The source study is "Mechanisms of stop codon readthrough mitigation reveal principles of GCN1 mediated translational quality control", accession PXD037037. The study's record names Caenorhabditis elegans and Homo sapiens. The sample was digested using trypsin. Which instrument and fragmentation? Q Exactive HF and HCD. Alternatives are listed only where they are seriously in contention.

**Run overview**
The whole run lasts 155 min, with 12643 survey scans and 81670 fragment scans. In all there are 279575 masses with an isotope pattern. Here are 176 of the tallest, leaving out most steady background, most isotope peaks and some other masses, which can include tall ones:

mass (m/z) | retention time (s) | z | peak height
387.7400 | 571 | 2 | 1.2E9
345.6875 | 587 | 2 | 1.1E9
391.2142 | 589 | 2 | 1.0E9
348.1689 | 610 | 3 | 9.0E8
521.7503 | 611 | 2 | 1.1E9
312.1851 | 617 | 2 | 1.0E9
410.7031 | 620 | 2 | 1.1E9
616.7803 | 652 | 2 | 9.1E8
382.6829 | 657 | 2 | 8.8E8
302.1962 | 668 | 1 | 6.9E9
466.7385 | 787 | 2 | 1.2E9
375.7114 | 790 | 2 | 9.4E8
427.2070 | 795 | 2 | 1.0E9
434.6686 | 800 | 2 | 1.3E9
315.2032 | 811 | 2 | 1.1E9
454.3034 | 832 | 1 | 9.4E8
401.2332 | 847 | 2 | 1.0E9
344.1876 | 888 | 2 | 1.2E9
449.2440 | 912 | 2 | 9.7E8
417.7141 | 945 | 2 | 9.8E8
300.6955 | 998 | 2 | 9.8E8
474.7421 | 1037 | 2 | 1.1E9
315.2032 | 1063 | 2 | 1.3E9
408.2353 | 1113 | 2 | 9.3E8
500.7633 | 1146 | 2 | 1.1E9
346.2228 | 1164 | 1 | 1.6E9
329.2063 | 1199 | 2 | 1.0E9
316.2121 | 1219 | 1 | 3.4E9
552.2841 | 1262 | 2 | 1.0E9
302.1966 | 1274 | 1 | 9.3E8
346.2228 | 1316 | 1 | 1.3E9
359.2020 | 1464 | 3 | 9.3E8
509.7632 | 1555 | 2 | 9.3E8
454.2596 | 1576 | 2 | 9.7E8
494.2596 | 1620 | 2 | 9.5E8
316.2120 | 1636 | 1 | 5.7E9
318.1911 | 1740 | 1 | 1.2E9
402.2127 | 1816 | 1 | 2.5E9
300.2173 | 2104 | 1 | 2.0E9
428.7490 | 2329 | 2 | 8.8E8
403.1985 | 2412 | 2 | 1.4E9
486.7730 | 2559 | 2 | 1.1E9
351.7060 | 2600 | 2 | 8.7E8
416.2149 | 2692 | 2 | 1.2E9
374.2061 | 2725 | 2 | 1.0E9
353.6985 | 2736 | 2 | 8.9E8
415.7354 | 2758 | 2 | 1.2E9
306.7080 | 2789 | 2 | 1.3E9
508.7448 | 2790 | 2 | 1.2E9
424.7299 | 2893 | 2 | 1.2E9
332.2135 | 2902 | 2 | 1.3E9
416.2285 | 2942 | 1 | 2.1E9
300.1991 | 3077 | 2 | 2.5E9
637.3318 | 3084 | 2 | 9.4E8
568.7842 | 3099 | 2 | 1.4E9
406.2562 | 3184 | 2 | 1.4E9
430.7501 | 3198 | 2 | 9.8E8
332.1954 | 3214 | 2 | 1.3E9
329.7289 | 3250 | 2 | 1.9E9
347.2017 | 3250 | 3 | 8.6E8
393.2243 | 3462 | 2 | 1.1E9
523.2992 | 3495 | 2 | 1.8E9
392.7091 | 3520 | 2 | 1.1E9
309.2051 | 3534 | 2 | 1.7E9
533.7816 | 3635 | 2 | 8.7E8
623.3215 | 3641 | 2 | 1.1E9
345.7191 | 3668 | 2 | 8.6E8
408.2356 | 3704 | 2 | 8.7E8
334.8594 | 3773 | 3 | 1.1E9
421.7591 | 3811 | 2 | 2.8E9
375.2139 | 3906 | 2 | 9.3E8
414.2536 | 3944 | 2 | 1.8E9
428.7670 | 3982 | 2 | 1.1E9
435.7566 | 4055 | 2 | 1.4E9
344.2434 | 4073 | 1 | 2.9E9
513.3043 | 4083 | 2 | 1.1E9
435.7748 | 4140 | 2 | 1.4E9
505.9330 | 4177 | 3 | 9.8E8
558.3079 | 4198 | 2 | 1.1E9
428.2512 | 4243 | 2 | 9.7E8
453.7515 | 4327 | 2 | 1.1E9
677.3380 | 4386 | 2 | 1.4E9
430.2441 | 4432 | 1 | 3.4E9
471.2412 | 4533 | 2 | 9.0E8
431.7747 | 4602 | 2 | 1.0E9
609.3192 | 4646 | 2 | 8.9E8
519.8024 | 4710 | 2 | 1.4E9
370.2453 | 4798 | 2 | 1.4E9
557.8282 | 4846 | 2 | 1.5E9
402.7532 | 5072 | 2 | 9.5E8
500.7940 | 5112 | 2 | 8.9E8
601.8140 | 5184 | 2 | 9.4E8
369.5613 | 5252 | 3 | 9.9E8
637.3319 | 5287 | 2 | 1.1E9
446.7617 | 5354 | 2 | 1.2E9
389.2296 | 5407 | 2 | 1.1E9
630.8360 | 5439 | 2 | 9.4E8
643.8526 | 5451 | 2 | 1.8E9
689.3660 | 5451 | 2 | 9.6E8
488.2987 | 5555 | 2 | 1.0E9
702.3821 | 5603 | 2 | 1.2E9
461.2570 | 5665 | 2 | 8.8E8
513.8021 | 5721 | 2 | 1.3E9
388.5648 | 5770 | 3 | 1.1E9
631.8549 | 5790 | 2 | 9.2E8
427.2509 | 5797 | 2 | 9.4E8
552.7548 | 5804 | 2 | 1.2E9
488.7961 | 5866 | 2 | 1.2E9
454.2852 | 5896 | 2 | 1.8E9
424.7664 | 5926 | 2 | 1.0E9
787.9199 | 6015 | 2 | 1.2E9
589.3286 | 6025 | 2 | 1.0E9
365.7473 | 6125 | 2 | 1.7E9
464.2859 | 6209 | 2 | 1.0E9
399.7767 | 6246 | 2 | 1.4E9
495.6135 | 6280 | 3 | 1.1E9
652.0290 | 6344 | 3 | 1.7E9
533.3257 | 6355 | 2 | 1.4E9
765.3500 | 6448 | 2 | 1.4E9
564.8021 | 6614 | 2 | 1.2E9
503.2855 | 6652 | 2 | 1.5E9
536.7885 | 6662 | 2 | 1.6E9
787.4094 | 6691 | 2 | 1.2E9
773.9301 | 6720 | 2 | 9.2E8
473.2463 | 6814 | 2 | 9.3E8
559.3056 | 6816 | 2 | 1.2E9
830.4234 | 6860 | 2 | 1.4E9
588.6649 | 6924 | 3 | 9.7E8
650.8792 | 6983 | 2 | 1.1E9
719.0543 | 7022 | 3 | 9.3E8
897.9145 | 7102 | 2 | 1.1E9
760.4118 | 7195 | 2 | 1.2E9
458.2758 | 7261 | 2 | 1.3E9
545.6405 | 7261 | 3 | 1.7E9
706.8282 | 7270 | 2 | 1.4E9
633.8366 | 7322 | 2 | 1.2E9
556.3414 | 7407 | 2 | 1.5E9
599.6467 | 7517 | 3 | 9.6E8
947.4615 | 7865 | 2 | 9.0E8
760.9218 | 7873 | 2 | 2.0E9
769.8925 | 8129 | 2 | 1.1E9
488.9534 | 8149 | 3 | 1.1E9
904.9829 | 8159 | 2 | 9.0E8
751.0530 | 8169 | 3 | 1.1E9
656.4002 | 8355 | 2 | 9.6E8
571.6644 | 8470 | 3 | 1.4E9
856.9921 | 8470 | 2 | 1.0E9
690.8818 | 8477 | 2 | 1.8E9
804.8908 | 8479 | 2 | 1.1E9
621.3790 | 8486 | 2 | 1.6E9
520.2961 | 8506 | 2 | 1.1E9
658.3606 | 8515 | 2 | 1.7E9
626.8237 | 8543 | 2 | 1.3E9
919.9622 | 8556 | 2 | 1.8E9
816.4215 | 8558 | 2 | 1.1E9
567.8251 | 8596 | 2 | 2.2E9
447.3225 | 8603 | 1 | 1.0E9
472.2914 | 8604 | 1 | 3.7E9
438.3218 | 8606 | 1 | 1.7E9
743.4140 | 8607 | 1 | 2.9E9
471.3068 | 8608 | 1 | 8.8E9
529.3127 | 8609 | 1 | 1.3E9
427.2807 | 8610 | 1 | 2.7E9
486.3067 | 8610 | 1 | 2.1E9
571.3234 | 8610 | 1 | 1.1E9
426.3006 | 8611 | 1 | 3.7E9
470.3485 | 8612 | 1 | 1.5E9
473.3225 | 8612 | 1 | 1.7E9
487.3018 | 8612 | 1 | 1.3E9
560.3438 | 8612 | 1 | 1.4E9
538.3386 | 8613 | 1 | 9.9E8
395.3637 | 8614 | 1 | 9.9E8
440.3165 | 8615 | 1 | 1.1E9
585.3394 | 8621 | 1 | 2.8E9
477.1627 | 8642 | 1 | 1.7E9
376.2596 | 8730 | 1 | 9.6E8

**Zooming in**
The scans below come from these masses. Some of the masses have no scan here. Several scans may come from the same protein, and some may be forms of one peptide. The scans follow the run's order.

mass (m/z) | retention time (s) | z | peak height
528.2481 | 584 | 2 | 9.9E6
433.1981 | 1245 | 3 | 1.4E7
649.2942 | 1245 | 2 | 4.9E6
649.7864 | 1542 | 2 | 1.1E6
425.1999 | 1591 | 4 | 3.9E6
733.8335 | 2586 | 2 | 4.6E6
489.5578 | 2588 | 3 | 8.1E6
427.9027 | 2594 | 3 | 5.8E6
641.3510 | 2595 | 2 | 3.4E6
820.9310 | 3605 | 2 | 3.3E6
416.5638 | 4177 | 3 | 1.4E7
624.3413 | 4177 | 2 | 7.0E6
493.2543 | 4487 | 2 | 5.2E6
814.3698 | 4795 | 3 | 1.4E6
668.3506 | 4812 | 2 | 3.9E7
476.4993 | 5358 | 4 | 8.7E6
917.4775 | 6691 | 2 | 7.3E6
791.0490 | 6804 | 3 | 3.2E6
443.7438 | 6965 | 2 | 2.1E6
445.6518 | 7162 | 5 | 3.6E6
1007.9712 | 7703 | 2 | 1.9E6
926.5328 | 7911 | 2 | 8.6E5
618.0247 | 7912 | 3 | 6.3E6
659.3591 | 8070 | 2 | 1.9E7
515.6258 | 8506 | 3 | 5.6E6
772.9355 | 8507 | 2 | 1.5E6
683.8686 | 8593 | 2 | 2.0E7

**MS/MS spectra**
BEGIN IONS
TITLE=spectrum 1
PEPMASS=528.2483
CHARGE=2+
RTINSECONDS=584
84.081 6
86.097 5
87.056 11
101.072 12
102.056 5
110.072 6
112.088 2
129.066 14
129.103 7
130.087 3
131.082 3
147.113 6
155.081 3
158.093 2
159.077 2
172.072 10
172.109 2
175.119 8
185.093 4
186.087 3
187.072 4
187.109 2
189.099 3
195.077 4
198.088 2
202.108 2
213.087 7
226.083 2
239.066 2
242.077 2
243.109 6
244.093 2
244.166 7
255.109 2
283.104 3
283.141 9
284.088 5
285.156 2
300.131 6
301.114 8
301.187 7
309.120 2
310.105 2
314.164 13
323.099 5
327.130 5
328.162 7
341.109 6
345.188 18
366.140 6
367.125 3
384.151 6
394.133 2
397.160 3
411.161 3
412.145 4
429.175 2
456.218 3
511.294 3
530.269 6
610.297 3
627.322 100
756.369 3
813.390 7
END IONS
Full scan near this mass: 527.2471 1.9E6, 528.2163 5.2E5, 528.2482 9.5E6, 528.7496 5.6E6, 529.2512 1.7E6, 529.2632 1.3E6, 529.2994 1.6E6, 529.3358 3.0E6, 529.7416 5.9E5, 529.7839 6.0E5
Interpreted peaks:
mz,ion
175.12,y1
345.19,y3
530.27,y5
627.32,y6
314.16,y6 2+
756.37,y7
813.39,y8
129.07,b2
243.11,b3
300.13,b4
429.18,b5
158.09,y1-NH3
328.16,y3-NH3
456.22,y4-NH3
610.30,y6-NH3
226.08,b3-NH3
283.10,b4-NH3
411.16,b5-H2O
412.15,b5-NH3
101.07,a2
155.08,int. PG
159.08,int. GE-CO
172.07,int. NG
186.09,int. AN
187.07,int. GE
283.14,int. PGQ
301.11,int. NGE
87.06,imm(N)
102.06,imm(E)
112.09,imm(R-NH3)
Plausible peptides: {"GANGEPGQP[Oxidation]GR": "favoured"}
From: Nematode cuticle collagen N-terminal domain-containing protein (col-119, Q18799), if the peptide is right

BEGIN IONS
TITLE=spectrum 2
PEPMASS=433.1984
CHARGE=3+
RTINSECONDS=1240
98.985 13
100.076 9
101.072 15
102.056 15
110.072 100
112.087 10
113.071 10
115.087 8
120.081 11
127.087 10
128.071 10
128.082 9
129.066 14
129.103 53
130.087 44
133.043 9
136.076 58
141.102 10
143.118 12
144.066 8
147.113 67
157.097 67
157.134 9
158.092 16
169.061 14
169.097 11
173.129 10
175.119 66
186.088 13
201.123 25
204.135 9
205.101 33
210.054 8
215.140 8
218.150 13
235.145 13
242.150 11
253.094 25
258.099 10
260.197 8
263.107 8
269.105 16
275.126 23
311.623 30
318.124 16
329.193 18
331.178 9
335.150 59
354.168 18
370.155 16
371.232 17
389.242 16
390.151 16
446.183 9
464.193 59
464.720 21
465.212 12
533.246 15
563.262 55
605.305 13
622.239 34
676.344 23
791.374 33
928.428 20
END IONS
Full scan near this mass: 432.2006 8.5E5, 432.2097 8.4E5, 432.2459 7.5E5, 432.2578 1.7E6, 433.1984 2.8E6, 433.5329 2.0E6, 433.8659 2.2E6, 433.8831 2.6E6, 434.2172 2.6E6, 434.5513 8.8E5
Interpreted peaks:
mz,ion
175.12,y1
335.15,y2
464.19,y3
563.26,y4
676.34,y5
791.37,y6
928.43,y7
464.72,y7 2+
533.25,y8 2+
370.16,b3
622.24,b5
311.62,b5 2+
158.09,y1-NH3
318.12,y2-NH3
446.18,y3-H2O
205.10,a2
253.09,int. HD
269.11,int. MH
275.13,int. HH
390.15,int. HHD
102.06,imm(E)
110.07,imm(H)
112.09,imm(R-NH3)
133.04,imm(C(cam))
Plausible peptides: {"TMHHDIVEC[Carbamidomethyl]R": "secure"}
From: Nematode cuticle collagen N-terminal domain-containing protein (col-119, Q18799)

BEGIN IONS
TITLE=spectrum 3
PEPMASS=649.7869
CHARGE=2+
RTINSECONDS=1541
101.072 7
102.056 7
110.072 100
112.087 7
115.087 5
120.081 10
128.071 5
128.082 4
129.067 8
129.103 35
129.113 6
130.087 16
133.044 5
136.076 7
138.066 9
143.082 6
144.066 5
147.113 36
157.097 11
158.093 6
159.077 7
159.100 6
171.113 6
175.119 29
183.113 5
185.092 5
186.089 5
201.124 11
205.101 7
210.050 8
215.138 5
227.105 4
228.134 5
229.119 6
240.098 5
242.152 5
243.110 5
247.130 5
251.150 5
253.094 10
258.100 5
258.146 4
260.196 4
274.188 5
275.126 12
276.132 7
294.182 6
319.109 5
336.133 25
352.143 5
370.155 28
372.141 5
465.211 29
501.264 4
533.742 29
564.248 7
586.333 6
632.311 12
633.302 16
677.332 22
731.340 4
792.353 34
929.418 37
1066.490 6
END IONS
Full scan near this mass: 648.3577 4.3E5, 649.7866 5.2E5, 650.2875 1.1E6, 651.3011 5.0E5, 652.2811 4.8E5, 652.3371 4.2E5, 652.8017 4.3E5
Interpreted peaks: no ion series assigned
Plausible peptides: none found

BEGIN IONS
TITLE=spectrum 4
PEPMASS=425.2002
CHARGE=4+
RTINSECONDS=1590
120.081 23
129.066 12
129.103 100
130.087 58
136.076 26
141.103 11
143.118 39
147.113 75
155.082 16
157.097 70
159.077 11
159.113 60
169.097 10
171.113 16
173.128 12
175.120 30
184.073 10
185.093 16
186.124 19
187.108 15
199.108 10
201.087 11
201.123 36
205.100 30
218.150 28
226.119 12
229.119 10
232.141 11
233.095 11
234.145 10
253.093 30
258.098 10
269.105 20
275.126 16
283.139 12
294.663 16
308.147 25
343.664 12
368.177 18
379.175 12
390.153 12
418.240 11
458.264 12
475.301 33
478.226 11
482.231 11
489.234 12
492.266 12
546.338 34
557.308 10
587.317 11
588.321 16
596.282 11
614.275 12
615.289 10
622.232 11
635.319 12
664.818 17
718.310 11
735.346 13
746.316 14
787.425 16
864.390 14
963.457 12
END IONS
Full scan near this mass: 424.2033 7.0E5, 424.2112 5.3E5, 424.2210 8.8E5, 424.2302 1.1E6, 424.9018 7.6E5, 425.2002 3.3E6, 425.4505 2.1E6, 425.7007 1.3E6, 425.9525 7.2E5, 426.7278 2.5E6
Interpreted peaks: no ion series assigned
Plausible peptides: no confident match

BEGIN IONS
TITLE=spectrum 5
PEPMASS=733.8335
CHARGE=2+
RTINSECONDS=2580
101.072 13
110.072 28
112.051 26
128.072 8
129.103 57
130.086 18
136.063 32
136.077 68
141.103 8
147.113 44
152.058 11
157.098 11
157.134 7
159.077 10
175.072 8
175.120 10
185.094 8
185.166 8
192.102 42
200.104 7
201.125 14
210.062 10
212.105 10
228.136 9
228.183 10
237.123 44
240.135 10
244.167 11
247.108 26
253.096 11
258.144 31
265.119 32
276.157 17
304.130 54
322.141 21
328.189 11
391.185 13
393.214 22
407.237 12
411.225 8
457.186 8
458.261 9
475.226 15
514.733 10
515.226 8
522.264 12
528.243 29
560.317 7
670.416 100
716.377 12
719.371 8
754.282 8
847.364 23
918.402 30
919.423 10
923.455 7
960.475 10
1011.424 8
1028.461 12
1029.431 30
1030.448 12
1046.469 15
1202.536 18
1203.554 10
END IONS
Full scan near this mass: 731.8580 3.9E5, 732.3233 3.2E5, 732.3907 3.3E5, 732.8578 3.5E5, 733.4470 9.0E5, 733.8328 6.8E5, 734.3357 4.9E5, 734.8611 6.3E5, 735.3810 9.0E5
Interpreted peaks:
mz,ion
147.11,y1
276.16,y2
391.19,y3
528.24,y4
847.36,y7
918.40,y8
1046.47,y9
1202.54,y11
265.12,b2
322.14,b3
129.10,y1-H2O
130.09,y1-NH3
258.14,y2-H2O
1028.46,y9-H2O
1029.43,y9-NH3
514.73,y9-H2O 2+
515.23,y9-NH3 2+
247.11,b2-H2O
304.13,b3-H2O
237.12,a2
157.10,int. GV
159.08,int. TG
200.10,int. QA
228.14,int. VQ
253.10,int. HD
457.19,int. DGFH
101.07,imm(Q)
110.07,imm(H)
136.08,imm(Y)
Plausible peptides: {"YTGVQADGFHDEK": "secure"}
From: Large ribosomal subunit protein mL41 (mrpl-41, P90993)

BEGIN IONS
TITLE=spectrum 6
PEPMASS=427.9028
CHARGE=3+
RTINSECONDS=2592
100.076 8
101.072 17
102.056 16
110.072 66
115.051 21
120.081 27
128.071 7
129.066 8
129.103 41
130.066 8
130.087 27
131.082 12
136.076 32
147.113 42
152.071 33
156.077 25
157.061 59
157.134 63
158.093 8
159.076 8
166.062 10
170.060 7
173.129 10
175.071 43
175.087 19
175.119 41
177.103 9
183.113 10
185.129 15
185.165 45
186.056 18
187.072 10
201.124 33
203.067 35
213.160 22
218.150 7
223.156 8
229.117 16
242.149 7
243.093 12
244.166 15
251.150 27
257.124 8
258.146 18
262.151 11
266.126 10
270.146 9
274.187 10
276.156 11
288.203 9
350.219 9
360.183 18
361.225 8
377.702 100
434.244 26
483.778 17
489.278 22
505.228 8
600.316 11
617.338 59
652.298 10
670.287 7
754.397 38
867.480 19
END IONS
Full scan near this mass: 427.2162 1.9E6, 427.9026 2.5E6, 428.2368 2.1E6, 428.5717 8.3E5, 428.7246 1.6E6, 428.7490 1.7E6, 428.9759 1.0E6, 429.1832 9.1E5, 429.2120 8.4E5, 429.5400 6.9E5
Interpreted peaks:
mz,ion
175.12,y1
262.15,y2
489.28,y4
617.34,y5
754.40,y6
377.70,y6 2+
867.48,y7
434.24,y7 2+
483.78,y8 2+
203.07,b2
158.09,y1-NH3
600.32,y5-NH3
175.07,a2
350.22,int. VLH
101.07,imm(Q)
110.07,imm(H)
Plausible peptides: {"SDIVLHQQVSR": "secure"}
From: Putative UDP-glucuronosyltransferase ugt-58 (ugt-58, Q20086)

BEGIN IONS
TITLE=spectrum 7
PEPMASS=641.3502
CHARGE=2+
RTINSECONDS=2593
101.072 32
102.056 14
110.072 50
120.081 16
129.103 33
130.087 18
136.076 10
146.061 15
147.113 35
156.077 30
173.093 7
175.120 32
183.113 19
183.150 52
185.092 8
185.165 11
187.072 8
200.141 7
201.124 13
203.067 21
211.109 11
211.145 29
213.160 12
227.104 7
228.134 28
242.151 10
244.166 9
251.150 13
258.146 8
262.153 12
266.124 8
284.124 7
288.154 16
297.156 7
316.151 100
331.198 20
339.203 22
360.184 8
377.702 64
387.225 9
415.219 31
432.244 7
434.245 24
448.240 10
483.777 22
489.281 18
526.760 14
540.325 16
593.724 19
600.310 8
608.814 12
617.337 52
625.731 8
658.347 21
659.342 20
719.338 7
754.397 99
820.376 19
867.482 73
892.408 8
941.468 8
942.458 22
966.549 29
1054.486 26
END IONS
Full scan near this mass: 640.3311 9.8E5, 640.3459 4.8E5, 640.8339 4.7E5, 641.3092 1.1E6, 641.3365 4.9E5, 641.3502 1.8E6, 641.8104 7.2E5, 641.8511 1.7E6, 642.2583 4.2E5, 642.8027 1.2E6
Same neutral mass as scan 6, at another charge and at about the same time. Shared peaks include scan 6's y2, y4, y5, y6, y6 2+, y7, y7 2+ and y8 2+.
Interpreted peaks:
mz,ion
175.12,y1
262.15,y2
489.28,y4
617.34,y5
754.40,y6
377.70,y6 2+
867.48,y7
434.25,y7 2+
966.55,y8
483.78,y8 2+
540.33,y9 2+
203.07,b2
316.15,b3
415.22,b4
600.31,y5-NH3
288.15,a3
387.23,a4
185.17,int. IV-CO
200.14,int. QV-CO
213.16,int. IV
228.13,int. QV
251.15,int. LH
266.12,int. HQ
101.07,imm(Q)
110.07,imm(H)
Plausible peptides: {"SDIVLHQQVSR": "secure"}
From: Putative UDP-glucuronosyltransferase ugt-58 (ugt-58, Q20086)

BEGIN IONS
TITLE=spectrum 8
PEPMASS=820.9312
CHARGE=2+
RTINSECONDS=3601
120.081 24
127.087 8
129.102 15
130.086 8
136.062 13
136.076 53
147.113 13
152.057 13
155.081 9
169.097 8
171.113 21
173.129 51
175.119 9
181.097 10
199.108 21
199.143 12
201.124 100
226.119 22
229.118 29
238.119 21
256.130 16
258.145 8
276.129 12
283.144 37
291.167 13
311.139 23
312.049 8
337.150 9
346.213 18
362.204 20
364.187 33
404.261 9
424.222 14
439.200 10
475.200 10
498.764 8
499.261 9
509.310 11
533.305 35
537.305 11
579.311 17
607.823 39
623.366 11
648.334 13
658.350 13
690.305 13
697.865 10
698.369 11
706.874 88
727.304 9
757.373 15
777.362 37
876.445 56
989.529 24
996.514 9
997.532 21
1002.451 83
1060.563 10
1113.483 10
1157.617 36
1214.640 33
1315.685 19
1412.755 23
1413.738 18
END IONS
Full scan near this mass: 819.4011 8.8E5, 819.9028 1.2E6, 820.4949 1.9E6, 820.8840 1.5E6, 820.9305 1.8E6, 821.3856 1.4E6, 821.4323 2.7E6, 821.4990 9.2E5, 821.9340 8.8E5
Interpreted peaks:
mz,ion
147.11,y1
404.26,y3
533.31,y4
648.33,y5
876.45,y7
989.53,y8
1060.56,y9
1157.62,y10
579.31,y10 2+
1214.64,y11
607.82,y11 2+
1315.69,y12
658.35,y12 2+
1412.76,y13
706.87,y13 2+
229.12,b2
129.10,y1-H2O
130.09,y1-NH3
697.87,y13-H2O 2+
201.12,a2
127.09,int. GP-CO
155.08,int. GP
169.10,int. PA
171.11,int. PT-CO
181.10,int. PT-H2O
199.11,int. PT
226.12,int. GPA
238.12,int. PTG-H2O
256.13,int. PTG
424.22,int. PTGPA
537.31,int. PTGPAI
698.37,y13-H2O 2+ isotope
Plausible peptides: {"VEPTGPAIVEDERTK": "secure"}
From: Probable 26S proteasome regulatory subunit 10B (rpt-4, O17071)

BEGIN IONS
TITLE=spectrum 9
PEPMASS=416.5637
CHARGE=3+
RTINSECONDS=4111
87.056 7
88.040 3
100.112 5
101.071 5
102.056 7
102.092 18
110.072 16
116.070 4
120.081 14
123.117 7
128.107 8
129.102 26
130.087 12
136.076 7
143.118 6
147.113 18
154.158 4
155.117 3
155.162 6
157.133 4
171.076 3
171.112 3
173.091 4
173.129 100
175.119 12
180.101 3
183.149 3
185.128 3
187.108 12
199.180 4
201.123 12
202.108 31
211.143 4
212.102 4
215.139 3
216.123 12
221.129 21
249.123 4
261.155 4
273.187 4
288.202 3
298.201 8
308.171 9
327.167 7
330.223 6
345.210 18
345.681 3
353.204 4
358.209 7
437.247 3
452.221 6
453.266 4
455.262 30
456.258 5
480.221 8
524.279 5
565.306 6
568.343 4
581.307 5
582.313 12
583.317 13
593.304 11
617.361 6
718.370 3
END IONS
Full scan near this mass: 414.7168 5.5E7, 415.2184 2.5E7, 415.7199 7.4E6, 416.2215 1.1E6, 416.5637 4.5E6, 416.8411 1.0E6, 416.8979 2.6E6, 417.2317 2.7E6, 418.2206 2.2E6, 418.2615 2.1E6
Interpreted peaks:
mz,ion
147.11,y1
261.16,y2
358.21,y3
455.26,y4
568.34,y5
353.20,y6 2+
524.28,y10 2+
201.12,b2
129.10,y1-H2O
130.09,y1-NH3
437.25,y4-H2O
173.13,a2
308.17,int. IGH
87.06,imm(N)
88.04,imm(D)
110.07,imm(H)
Plausible peptides: {"SIGDIGHLPPNK": "secure"}
From: Serine/threonine-protein phosphatase Pgam5, mitochondrial (pgam-5, Q09422)

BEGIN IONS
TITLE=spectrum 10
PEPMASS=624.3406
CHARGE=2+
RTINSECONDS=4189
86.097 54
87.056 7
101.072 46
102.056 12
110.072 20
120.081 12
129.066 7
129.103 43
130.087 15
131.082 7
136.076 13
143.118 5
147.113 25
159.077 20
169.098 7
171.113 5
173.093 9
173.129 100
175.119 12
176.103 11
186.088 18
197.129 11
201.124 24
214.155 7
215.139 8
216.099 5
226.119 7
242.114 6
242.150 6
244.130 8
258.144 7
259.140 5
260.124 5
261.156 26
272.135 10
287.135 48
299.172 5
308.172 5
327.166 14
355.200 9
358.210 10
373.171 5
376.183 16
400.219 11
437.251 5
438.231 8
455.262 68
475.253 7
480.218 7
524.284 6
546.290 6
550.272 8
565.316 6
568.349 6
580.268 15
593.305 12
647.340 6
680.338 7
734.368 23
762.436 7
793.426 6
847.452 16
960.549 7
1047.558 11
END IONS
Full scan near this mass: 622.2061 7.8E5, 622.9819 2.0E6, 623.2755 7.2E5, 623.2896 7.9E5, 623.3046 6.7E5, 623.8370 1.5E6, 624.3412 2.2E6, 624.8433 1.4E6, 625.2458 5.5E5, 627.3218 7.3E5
Same neutral mass as scan 9, in a different charge state. Recurring here: that scan's b2, y1, y2, y3, y4, y5 and y10 2+.
Interpreted peaks:
mz,ion
147.11,y1
261.16,y2
358.21,y3
455.26,y4
568.35,y5
762.44,y7
1047.56,y10
524.28,y10 2+
201.12,b2
258.14,b3
373.17,b4
680.34,b7
793.43,b8
129.10,y1-H2O
130.09,y1-NH3
244.13,y2-NH3
437.25,y4-H2O
438.23,y4-NH3
173.13,a2
143.12,int. IG-CO
171.11,int. IG
308.17,int. IGH
86.10,imm(L/I)
87.06,imm(N)
110.07,imm(H)
Plausible peptides: {"SIGDIGHLPPNK": "secure"}
From: Serine/threonine-protein phosphatase Pgam5, mitochondrial (pgam-5, Q09422)
Another precursor seems to contribute: TGQLLSTAVDNK (2+, m/z 623.84): b2 159.08, b3 287.14, y3 376.18, b4 400.22, y4 475.25, y5 546.29, y6 647.34, y7 734.37, y8 847.45

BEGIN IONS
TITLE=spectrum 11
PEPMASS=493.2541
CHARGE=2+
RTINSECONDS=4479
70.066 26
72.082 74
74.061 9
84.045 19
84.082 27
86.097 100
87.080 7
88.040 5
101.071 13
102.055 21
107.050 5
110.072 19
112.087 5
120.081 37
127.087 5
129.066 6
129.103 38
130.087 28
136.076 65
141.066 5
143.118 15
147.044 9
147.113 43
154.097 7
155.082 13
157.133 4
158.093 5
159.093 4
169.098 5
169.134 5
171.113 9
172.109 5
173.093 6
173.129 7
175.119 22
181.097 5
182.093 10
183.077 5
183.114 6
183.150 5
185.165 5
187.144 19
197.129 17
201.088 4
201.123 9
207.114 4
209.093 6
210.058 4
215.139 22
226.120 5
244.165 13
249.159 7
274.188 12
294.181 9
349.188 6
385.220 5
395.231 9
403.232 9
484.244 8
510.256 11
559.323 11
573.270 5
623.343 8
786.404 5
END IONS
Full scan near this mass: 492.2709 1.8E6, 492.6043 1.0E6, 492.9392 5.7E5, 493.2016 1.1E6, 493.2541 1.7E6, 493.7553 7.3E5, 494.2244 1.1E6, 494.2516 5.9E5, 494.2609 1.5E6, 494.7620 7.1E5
Interpreted peaks:
mz,ion
147.11,y1
294.18,y2
395.23,y3
510.26,y4
623.34,y5
786.40,y6
129.10,y1-H2O
130.09,y1-NH3
182.09,b2-H2O
183.08,b2-NH3
573.27,b5-H2O
101.07,a1
172.11,a2
484.24,p-H2O 2+
74.06,imm(T)
84.05,imm(Q-NH3)
84.08,imm(K-NH3)
86.10,imm(L/I)
88.04,imm(D)
120.08,imm(F)
136.08,imm(Y)
Plausible peptides: {"QAYLDTFK": "secure"}
From: Putative UDP-glucuronosyltransferase ugt-58 (ugt-58, Q20086)

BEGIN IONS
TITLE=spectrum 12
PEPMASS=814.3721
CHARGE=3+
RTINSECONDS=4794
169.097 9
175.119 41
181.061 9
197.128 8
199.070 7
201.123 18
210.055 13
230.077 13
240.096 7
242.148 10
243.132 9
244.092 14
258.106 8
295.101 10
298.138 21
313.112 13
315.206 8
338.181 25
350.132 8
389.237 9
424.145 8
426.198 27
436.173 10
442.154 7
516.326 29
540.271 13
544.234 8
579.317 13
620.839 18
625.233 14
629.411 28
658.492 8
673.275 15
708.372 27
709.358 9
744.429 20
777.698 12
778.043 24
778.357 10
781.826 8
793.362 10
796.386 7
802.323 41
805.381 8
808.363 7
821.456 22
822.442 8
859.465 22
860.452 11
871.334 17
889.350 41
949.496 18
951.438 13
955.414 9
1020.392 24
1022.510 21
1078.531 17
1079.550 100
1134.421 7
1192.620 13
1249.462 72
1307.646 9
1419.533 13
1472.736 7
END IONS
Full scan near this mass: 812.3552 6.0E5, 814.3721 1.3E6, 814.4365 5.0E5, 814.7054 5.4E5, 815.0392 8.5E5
Interpreted peaks:
mz,ion
516.33,y5
629.41,y6
315.21,y6 2+
744.43,y7
859.47,y8
1022.51,y9
1079.55,y10
540.27,y10 2+
1192.62,y11
1307.65,y12
544.23,b4
673.28,b5
802.32,b6
889.35,b7
1020.39,b8
1134.42,b9
1249.46,b10
625.23,b10 2+
871.33,b7-H2O
436.17,b7-H2O 2+
808.36,p-H2O 3+
230.08,int. ND
Plausible peptides: {"REEEEESMNDIGYDDLGGVRK": "secure"}
From: Transitional endoplasmic reticulum ATPase homolog 1 (cdc-48.1, P54811)

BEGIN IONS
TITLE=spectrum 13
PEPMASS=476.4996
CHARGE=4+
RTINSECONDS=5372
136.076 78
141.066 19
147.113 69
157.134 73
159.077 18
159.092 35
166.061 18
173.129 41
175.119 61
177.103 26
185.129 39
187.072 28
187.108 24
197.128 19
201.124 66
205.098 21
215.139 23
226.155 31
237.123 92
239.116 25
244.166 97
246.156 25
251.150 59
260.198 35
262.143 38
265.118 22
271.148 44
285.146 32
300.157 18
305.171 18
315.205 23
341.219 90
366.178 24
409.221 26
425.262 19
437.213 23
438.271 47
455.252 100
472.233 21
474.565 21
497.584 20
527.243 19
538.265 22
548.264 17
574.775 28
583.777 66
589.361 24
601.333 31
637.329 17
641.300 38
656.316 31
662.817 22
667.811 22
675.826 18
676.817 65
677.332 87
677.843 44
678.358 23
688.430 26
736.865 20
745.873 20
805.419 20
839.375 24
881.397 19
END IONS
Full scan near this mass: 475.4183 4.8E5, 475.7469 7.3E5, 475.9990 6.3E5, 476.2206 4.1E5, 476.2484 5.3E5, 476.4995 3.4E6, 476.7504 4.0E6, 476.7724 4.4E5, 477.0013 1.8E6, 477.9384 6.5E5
Interpreted peaks:
mz,ion
147.11,y1
244.17,y2
341.22,y3
438.27,y4
455.25,y7 2+
745.87,y12 2+
497.58,y12 3+
185.13,b2
300.16,b3
226.16,y2-H2O
736.87,y12-H2O 2+
157.13,a2
366.18,int. DLH
437.21,int. ADLH
472.23,int. ERW
159.09,imm(W)
Plausible peptides: {"LADLHTVEDERWPPPK": "secure"}
From: Large ribosomal subunit protein mL41 (mrpl-41, P90993)

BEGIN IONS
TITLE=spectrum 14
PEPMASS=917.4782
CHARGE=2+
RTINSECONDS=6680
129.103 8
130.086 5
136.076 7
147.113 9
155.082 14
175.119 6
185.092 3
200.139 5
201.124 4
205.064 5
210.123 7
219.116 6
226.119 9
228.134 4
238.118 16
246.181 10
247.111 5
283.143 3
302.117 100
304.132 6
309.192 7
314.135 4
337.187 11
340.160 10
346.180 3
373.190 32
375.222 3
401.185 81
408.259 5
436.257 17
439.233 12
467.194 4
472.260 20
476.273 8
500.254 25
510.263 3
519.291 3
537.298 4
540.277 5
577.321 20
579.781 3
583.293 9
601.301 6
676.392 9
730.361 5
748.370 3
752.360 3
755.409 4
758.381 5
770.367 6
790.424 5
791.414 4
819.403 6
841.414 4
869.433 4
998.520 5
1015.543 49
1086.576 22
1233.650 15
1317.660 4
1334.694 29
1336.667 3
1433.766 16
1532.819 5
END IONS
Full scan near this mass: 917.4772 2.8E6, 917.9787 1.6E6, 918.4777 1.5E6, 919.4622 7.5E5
Interpreted peaks: no ion series assigned
Plausible peptides: none found

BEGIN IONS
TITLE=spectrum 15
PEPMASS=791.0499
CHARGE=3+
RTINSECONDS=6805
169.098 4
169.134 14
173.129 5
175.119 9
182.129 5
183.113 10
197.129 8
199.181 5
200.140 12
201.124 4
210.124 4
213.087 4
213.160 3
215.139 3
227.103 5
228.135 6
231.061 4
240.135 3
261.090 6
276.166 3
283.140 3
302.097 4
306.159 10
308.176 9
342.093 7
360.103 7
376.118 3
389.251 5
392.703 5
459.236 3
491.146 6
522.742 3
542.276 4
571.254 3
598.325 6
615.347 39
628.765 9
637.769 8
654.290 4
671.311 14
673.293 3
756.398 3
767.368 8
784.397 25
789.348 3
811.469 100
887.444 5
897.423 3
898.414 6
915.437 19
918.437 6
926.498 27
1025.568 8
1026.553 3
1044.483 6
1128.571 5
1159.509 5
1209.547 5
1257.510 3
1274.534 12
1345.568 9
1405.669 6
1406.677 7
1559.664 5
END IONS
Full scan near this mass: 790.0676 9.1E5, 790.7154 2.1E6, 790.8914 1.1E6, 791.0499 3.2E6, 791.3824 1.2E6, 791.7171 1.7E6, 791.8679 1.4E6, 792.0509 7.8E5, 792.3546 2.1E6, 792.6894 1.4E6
Interpreted peaks:
mz,ion
175.12,y1
276.17,y2
389.25,y3
615.35,y5
308.18,y5 2+
811.47,y7
926.50,y8
1025.57,y9
542.28,b5
671.31,b6
784.40,b7
392.70,b7 2+
915.44,b8
1044.48,b9
522.74,b9 2+
1159.51,b10
1274.53,b11
637.77,b11 2+
1345.57,b12
673.29,b12 2+
1559.66,b14
598.33,y5-NH3
654.29,b6-NH3
767.37,b7-NH3
897.42,b8-H2O
898.41,b8-NH3
571.25,b10-H2O 2+
1257.51,b11-NH3
628.77,b11-H2O 2+
756.40,a7
887.44,a8
169.13,int. PV-CO
197.13,int. PV
213.09,int. DP
215.14,int. IT
227.10,int. PE
231.06,int. DD
261.09,int. ME
302.10,int. DDA
342.09,int. EDD-H2O
360.10,int. EDD
376.12,int. MED
491.15,int. MEDD
Plausible peptides: {"QARGEELMEDDAVDPVPEITR picked at isotope +1": "secure"}
From: Transitional endoplasmic reticulum ATPase homolog 1 (cdc-48.1, P54811)

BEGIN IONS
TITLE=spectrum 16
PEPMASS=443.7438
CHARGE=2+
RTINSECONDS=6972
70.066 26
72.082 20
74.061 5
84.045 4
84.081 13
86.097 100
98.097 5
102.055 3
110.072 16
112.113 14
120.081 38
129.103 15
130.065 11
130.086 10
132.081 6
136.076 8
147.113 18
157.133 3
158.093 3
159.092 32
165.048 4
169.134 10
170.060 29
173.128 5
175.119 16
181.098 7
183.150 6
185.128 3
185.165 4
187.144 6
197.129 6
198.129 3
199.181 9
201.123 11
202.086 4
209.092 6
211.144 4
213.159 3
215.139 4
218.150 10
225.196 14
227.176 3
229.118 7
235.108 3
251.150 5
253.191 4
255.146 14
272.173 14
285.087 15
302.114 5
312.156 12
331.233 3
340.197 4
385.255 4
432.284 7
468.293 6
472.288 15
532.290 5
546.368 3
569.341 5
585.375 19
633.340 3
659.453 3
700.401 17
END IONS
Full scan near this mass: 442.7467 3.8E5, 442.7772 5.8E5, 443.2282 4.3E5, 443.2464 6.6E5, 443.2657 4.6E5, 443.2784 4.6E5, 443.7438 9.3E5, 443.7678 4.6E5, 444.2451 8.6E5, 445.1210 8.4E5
Interpreted peaks:
mz,ion
175.12,y1
272.17,y2
385.26,y3
472.29,y4
585.38,y5
700.40,y6
302.11,b2
158.09,y1-NH3
255.15,y2-NH3
70.07,imm(P)
86.10,imm(L/I)
159.09,imm(W)
Plausible peptides: {"WDLSLPR": "secure"}
From: Asparagine synthetase domain-containing protein (CELE_M18.3, Q21555)

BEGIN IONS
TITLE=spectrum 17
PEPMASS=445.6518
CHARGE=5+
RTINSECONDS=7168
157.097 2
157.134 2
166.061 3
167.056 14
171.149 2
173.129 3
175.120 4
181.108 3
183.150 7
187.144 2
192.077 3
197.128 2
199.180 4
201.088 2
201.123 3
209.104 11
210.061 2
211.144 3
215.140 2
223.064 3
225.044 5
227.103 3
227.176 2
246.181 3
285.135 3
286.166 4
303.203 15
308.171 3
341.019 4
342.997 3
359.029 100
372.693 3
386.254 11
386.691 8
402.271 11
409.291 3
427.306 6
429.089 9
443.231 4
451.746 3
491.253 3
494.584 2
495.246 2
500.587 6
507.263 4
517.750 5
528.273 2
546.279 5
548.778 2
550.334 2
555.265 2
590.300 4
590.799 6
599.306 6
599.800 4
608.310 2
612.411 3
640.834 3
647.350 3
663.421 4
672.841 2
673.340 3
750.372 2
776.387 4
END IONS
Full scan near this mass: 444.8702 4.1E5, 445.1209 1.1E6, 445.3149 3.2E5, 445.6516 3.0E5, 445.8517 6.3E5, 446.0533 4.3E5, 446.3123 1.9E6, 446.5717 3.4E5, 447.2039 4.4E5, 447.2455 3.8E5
Interpreted peaks:
mz,ion
246.18,y2
303.20,y3
402.27,y4
612.41,y6
209.10,b2
308.17,b3
546.28,b5
386.69,b7 2+
443.23,b8 2+
507.26,b9 2+
608.31,b11 2+
750.37,b13 2+
500.59,b13 3+
528.27,b5-H2O
548.78,b10-H2O 2+
599.31,b11-H2O 2+
599.80,b11-NH3 2+
672.84,b12-H2O 2+
181.11,a2
673.34,b12-H2O 2+ isotope
Plausible peptides: {"AHVTHPELQTTFHLPIVGVK": "secure"}
From: Ribosome biogenesis protein NSA2 homolog (CELE_W09C5.1, G5EFH0)

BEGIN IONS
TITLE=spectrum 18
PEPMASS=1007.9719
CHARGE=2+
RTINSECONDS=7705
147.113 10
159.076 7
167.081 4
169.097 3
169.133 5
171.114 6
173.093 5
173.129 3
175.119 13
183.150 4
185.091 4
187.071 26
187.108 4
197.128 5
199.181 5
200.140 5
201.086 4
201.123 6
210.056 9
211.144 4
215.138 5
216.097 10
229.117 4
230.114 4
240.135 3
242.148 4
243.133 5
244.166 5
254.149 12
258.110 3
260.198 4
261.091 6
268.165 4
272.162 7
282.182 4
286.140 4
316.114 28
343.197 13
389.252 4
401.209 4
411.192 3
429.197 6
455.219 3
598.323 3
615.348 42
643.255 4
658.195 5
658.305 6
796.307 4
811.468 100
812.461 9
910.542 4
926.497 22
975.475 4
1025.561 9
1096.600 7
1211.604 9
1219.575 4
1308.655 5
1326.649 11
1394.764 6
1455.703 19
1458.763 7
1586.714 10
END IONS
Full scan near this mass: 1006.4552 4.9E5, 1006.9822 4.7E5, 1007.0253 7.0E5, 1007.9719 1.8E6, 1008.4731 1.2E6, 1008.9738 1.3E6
Interpreted peaks:
mz,ion
175.12,y1
389.25,y3
615.35,y5
811.47,y7
926.50,y8
1025.56,y9
1096.60,y10
1326.65,y12
1455.70,y13
1586.71,y14
187.07,b2
316.11,b3
429.20,b4
598.32,y5-NH3
1308.66,y12-H2O
411.19,b4-H2O
159.08,a2
169.13,int. PV-CO
171.11,int. AV
197.13,int. PV
215.14,int. IT
243.13,int. EL
261.09,int. ME
286.14,int. DAV
Plausible peptides: {"GEELMEDDAVDPVPEITR": "secure"}
From: Transitional endoplasmic reticulum ATPase homolog 1 (cdc-48.1, P54811)

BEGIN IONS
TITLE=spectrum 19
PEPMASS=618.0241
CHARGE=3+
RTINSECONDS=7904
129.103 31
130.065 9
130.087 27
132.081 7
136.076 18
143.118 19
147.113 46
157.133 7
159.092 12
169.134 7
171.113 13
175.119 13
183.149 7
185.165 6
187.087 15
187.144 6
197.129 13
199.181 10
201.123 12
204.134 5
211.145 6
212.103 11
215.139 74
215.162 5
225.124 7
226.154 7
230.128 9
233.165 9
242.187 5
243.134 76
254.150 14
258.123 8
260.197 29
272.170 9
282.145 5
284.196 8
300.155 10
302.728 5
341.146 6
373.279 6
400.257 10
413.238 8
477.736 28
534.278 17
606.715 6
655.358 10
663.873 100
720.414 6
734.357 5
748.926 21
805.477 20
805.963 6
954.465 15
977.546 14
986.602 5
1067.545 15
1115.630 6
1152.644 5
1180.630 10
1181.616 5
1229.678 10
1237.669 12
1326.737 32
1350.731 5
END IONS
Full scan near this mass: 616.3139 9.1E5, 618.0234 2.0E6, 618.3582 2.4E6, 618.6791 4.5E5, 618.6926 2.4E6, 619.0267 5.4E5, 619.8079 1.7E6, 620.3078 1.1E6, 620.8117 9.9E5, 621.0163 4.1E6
Interpreted peaks:
mz,ion
147.11,y1
260.20,y2
373.28,y3
187.14,y3 2+
986.60,y8
1115.63,y9
1229.68,y10
1326.74,y11
663.87,y11 2+
720.41,y12 2+
748.93,y13 2+
805.48,y14 2+
243.13,b2
413.24,b4
1237.67,b11
1350.73,b12
129.10,y1-H2O
130.09,y1-NH3
242.19,y2-H2O
655.36,y11-NH3 2+
225.12,b2-H2O
215.14,a2
143.12,int. IG-CO
171.11,int. IG
183.15,int. LP-CO
211.15,int. LP
212.10,int. PN
282.15,int. EIG-H2O
284.20,int. IGL
300.16,int. EIG
341.15,int. PNE
Plausible peptides: {"IEIGLPNEQSRLEILK": "secure"}
From: Probable 26S proteasome regulatory subunit 10B (rpt-4, O17071)

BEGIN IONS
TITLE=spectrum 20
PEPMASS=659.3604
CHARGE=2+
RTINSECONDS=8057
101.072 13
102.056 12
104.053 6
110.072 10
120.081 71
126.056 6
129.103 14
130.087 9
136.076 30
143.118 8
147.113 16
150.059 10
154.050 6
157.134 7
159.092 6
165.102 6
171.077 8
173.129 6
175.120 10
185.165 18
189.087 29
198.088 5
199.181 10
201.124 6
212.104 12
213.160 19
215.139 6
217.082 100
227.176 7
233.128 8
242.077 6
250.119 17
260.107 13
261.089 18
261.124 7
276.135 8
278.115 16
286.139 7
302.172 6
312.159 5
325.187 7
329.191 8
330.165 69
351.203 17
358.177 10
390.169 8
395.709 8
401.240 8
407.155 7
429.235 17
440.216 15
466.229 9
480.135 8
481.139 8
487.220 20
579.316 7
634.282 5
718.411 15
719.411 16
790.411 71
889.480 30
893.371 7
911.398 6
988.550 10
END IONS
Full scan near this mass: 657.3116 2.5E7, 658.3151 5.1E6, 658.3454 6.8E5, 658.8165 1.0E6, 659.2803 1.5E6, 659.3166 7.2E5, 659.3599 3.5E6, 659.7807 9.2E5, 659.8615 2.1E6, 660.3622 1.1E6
Interpreted peaks:
mz,ion
147.11,y1
351.20,y3
466.23,y4
579.32,y5
790.41,y7
395.71,y7 2+
889.48,y8
988.55,y9
217.08,b2
330.17,b3
429.24,b4
129.10,y1-H2O
130.09,y1-NH3
312.16,b3-H2O
189.09,a2
302.17,a3
401.24,a4
185.17,int. LV-CO
212.10,int. PN
213.16,int. LV
286.14,int. LDG
325.19,int. PNL
440.22,int. PNLD
102.06,imm(E)
120.08,imm(F)
Plausible peptides: {"SELVVPNLDGFK": "secure"}
From: Large ribosomal subunit protein mL41 (mrpl-41, P90993)

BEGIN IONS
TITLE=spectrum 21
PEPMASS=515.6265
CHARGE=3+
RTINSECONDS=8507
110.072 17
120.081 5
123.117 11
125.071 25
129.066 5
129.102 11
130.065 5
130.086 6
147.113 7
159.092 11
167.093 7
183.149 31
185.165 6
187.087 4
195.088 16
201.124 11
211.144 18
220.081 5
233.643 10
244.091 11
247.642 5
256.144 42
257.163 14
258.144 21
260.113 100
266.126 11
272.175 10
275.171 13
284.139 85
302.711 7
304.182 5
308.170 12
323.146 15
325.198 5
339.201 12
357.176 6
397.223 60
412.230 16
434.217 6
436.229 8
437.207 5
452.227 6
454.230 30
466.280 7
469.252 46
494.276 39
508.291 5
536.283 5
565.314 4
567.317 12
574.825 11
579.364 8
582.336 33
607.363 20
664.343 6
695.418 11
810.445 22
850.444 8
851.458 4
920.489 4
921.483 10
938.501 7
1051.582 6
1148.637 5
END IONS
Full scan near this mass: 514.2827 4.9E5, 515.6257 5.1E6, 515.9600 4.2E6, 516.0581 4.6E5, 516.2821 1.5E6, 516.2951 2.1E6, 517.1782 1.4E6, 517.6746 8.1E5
Interpreted peaks:
mz,ion
147.11,y1
275.17,y2
412.23,y3
469.25,y4
582.34,y5
695.42,y6
810.45,y7
938.50,y8
1051.58,y9
1148.64,y10
574.83,y10 2+
284.14,b2
397.22,b3
494.28,b4
607.36,b5
850.44,b7
129.10,y1-H2O
130.09,y1-NH3
257.16,y2-H2O
258.14,y2-NH3
452.23,y4-NH3
565.31,y5-NH3
920.49,y8-H2O
921.48,y8-NH3
266.13,b2-H2O
256.14,a2
466.28,a4
579.36,a5
167.09,int. GH-CO
183.15,int. LP-CO
195.09,int. GH
211.14,int. LP
244.09,int. QD
308.17,int. LGH
323.15,int. GHQ
339.20,int. PLQ
357.18,int. LQD
436.23,int. LGHQ
454.23,int. PLQD
567.32,int. PLQDL
110.07,imm(H)
159.09,imm(W)
Plausible peptides: {"PWLPLQDLLGHQK": "secure"}
From: Putative UDP-glucuronosyltransferase ugt-58 (ugt-58, Q20086)

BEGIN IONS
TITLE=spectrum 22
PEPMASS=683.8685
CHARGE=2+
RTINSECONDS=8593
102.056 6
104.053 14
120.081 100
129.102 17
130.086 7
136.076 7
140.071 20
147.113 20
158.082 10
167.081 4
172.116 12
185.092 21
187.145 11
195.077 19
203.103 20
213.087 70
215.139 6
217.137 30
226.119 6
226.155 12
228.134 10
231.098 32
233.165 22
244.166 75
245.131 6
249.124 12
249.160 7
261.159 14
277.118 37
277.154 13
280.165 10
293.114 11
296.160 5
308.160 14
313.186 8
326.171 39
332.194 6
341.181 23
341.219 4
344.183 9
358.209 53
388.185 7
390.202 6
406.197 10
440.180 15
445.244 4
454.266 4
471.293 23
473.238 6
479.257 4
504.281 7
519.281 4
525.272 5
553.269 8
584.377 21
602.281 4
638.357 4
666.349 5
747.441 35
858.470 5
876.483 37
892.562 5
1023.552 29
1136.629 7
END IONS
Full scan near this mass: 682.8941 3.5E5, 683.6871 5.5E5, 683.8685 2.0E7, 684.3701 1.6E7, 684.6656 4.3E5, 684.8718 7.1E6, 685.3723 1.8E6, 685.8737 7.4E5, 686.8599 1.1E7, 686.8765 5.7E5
Interpreted peaks:
mz,ion
147.11,y1
244.17,y2
358.21,y3
471.29,y4
584.38,y5
747.44,y6
876.48,y7
1023.55,y8
1136.63,y9
231.10,b2
344.18,b3
129.10,y1-H2O
130.09,y1-NH3
226.16,y2-H2O
341.18,y3-NH3
454.27,y4-NH3
858.47,y7-H2O
213.09,b2-H2O
326.17,b3-H2O
473.24,b4-H2O
602.28,b5-H2O
102.06,a1
203.10,a2
187.15,int. TL-CO
215.14,int. TL
228.13,int. LN
233.17,int. LF-CO
249.12,int. FE-CO
249.16,int. YL-CO
261.16,int. LF
277.12,int. FE
277.15,int. YL
293.11,int. EY
341.22,int. LLN
388.19,int. EYL-H2O
390.20,int. LFE
406.20,int. EYL
440.18,int. FEY
504.28,int. YLLN
519.28,int. EYLL
553.27,int. LFEY
120.08,imm(F)
136.08,imm(Y)
Plausible peptides: {"ETLFEYLLNPK": "secure"}
From: Cytochrome c 2.1 (cyc-2.1, P19974)

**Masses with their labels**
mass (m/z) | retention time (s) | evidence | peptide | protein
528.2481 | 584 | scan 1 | GANGEPGQP[Oxidation]GR (uncertain) | col-119, if the peptide is right
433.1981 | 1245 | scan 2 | TMHHDIVEC[Carbamidomethyl]R | col-119
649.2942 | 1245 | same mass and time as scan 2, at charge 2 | TMHHDIVEC[Carbamidomethyl]R | col-119
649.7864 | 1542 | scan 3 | unassigned | -
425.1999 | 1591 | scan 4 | unassigned | -
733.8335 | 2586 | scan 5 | YTGVQADGFHDEK | mrpl-41
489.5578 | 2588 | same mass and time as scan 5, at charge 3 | YTGVQADGFHDEK | mrpl-41
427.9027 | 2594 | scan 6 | SDIVLHQQVSR | ugt-58
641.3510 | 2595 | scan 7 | SDIVLHQQVSR | ugt-58
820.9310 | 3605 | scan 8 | VEPTGPAIVEDERTK | rpt-4
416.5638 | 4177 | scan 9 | SIGDIGHLPPNK | pgam-5
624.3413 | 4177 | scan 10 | SIGDIGHLPPNK | pgam-5
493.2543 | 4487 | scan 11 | QAYLDTFK | ugt-58
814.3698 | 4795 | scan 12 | REEEEESMNDIGYDDLGGVRK | cdc-48.1
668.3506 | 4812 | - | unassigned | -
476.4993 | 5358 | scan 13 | LADLHTVEDERWPPPK | mrpl-41
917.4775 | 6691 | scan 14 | unassigned | -
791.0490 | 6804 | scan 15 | QARGEELMEDDAVDPVPEITR picked at isotope +1 | cdc-48.1
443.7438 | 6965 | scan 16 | WDLSLPR | Asparagine synthetase domain-containing protein (Q21555)
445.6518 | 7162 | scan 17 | AHVTHPELQTTFHLPIVGVK | Ribosome biogenesis protein NSA2 homolog (G5EFH0)
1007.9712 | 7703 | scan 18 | GEELMEDDAVDPVPEITR | cdc-48.1
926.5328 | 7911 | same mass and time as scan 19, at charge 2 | IEIGLPNEQSRLEILK | rpt-4
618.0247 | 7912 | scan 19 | IEIGLPNEQSRLEILK | rpt-4
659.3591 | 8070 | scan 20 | SELVVPNLDGFK | mrpl-41
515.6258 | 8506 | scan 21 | PWLPLQDLLGHQK | ugt-58
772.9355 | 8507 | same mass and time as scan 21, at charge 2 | PWLPLQDLLGHQK | ugt-58
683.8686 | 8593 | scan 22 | ETLFEYLLNPK | cyc-2.1

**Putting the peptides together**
- Scans 5, 13 and 20: 3 peptides of Large ribosomal subunit protein mL41 (mrpl-41, P90993). These scans cover residues 71-83, 95-106 and 138-153 of its 180 residues.
- Scans 6, 7, 11 and 21: 3 peptides of Putative UDP-glucuronosyltransferase ugt-58 (ugt-58, Q20086). These scans cover residues 58-68, 314-321 and 348-360 of its 533 residues.
- Scans 8 and 19: 2 peptides of Probable 26S proteasome regulatory subunit 10B (rpt-4, O17071). These scans cover residues 10-24 and 316-331 of its 406 residues.
- Scans 12, 15 and 18: 3 peptides of Transitional endoplasmic reticulum ATPase homolog 1 (cdc-48.1, P54811). These scans cover residues 197-217 and 724-744 of its 809 residues.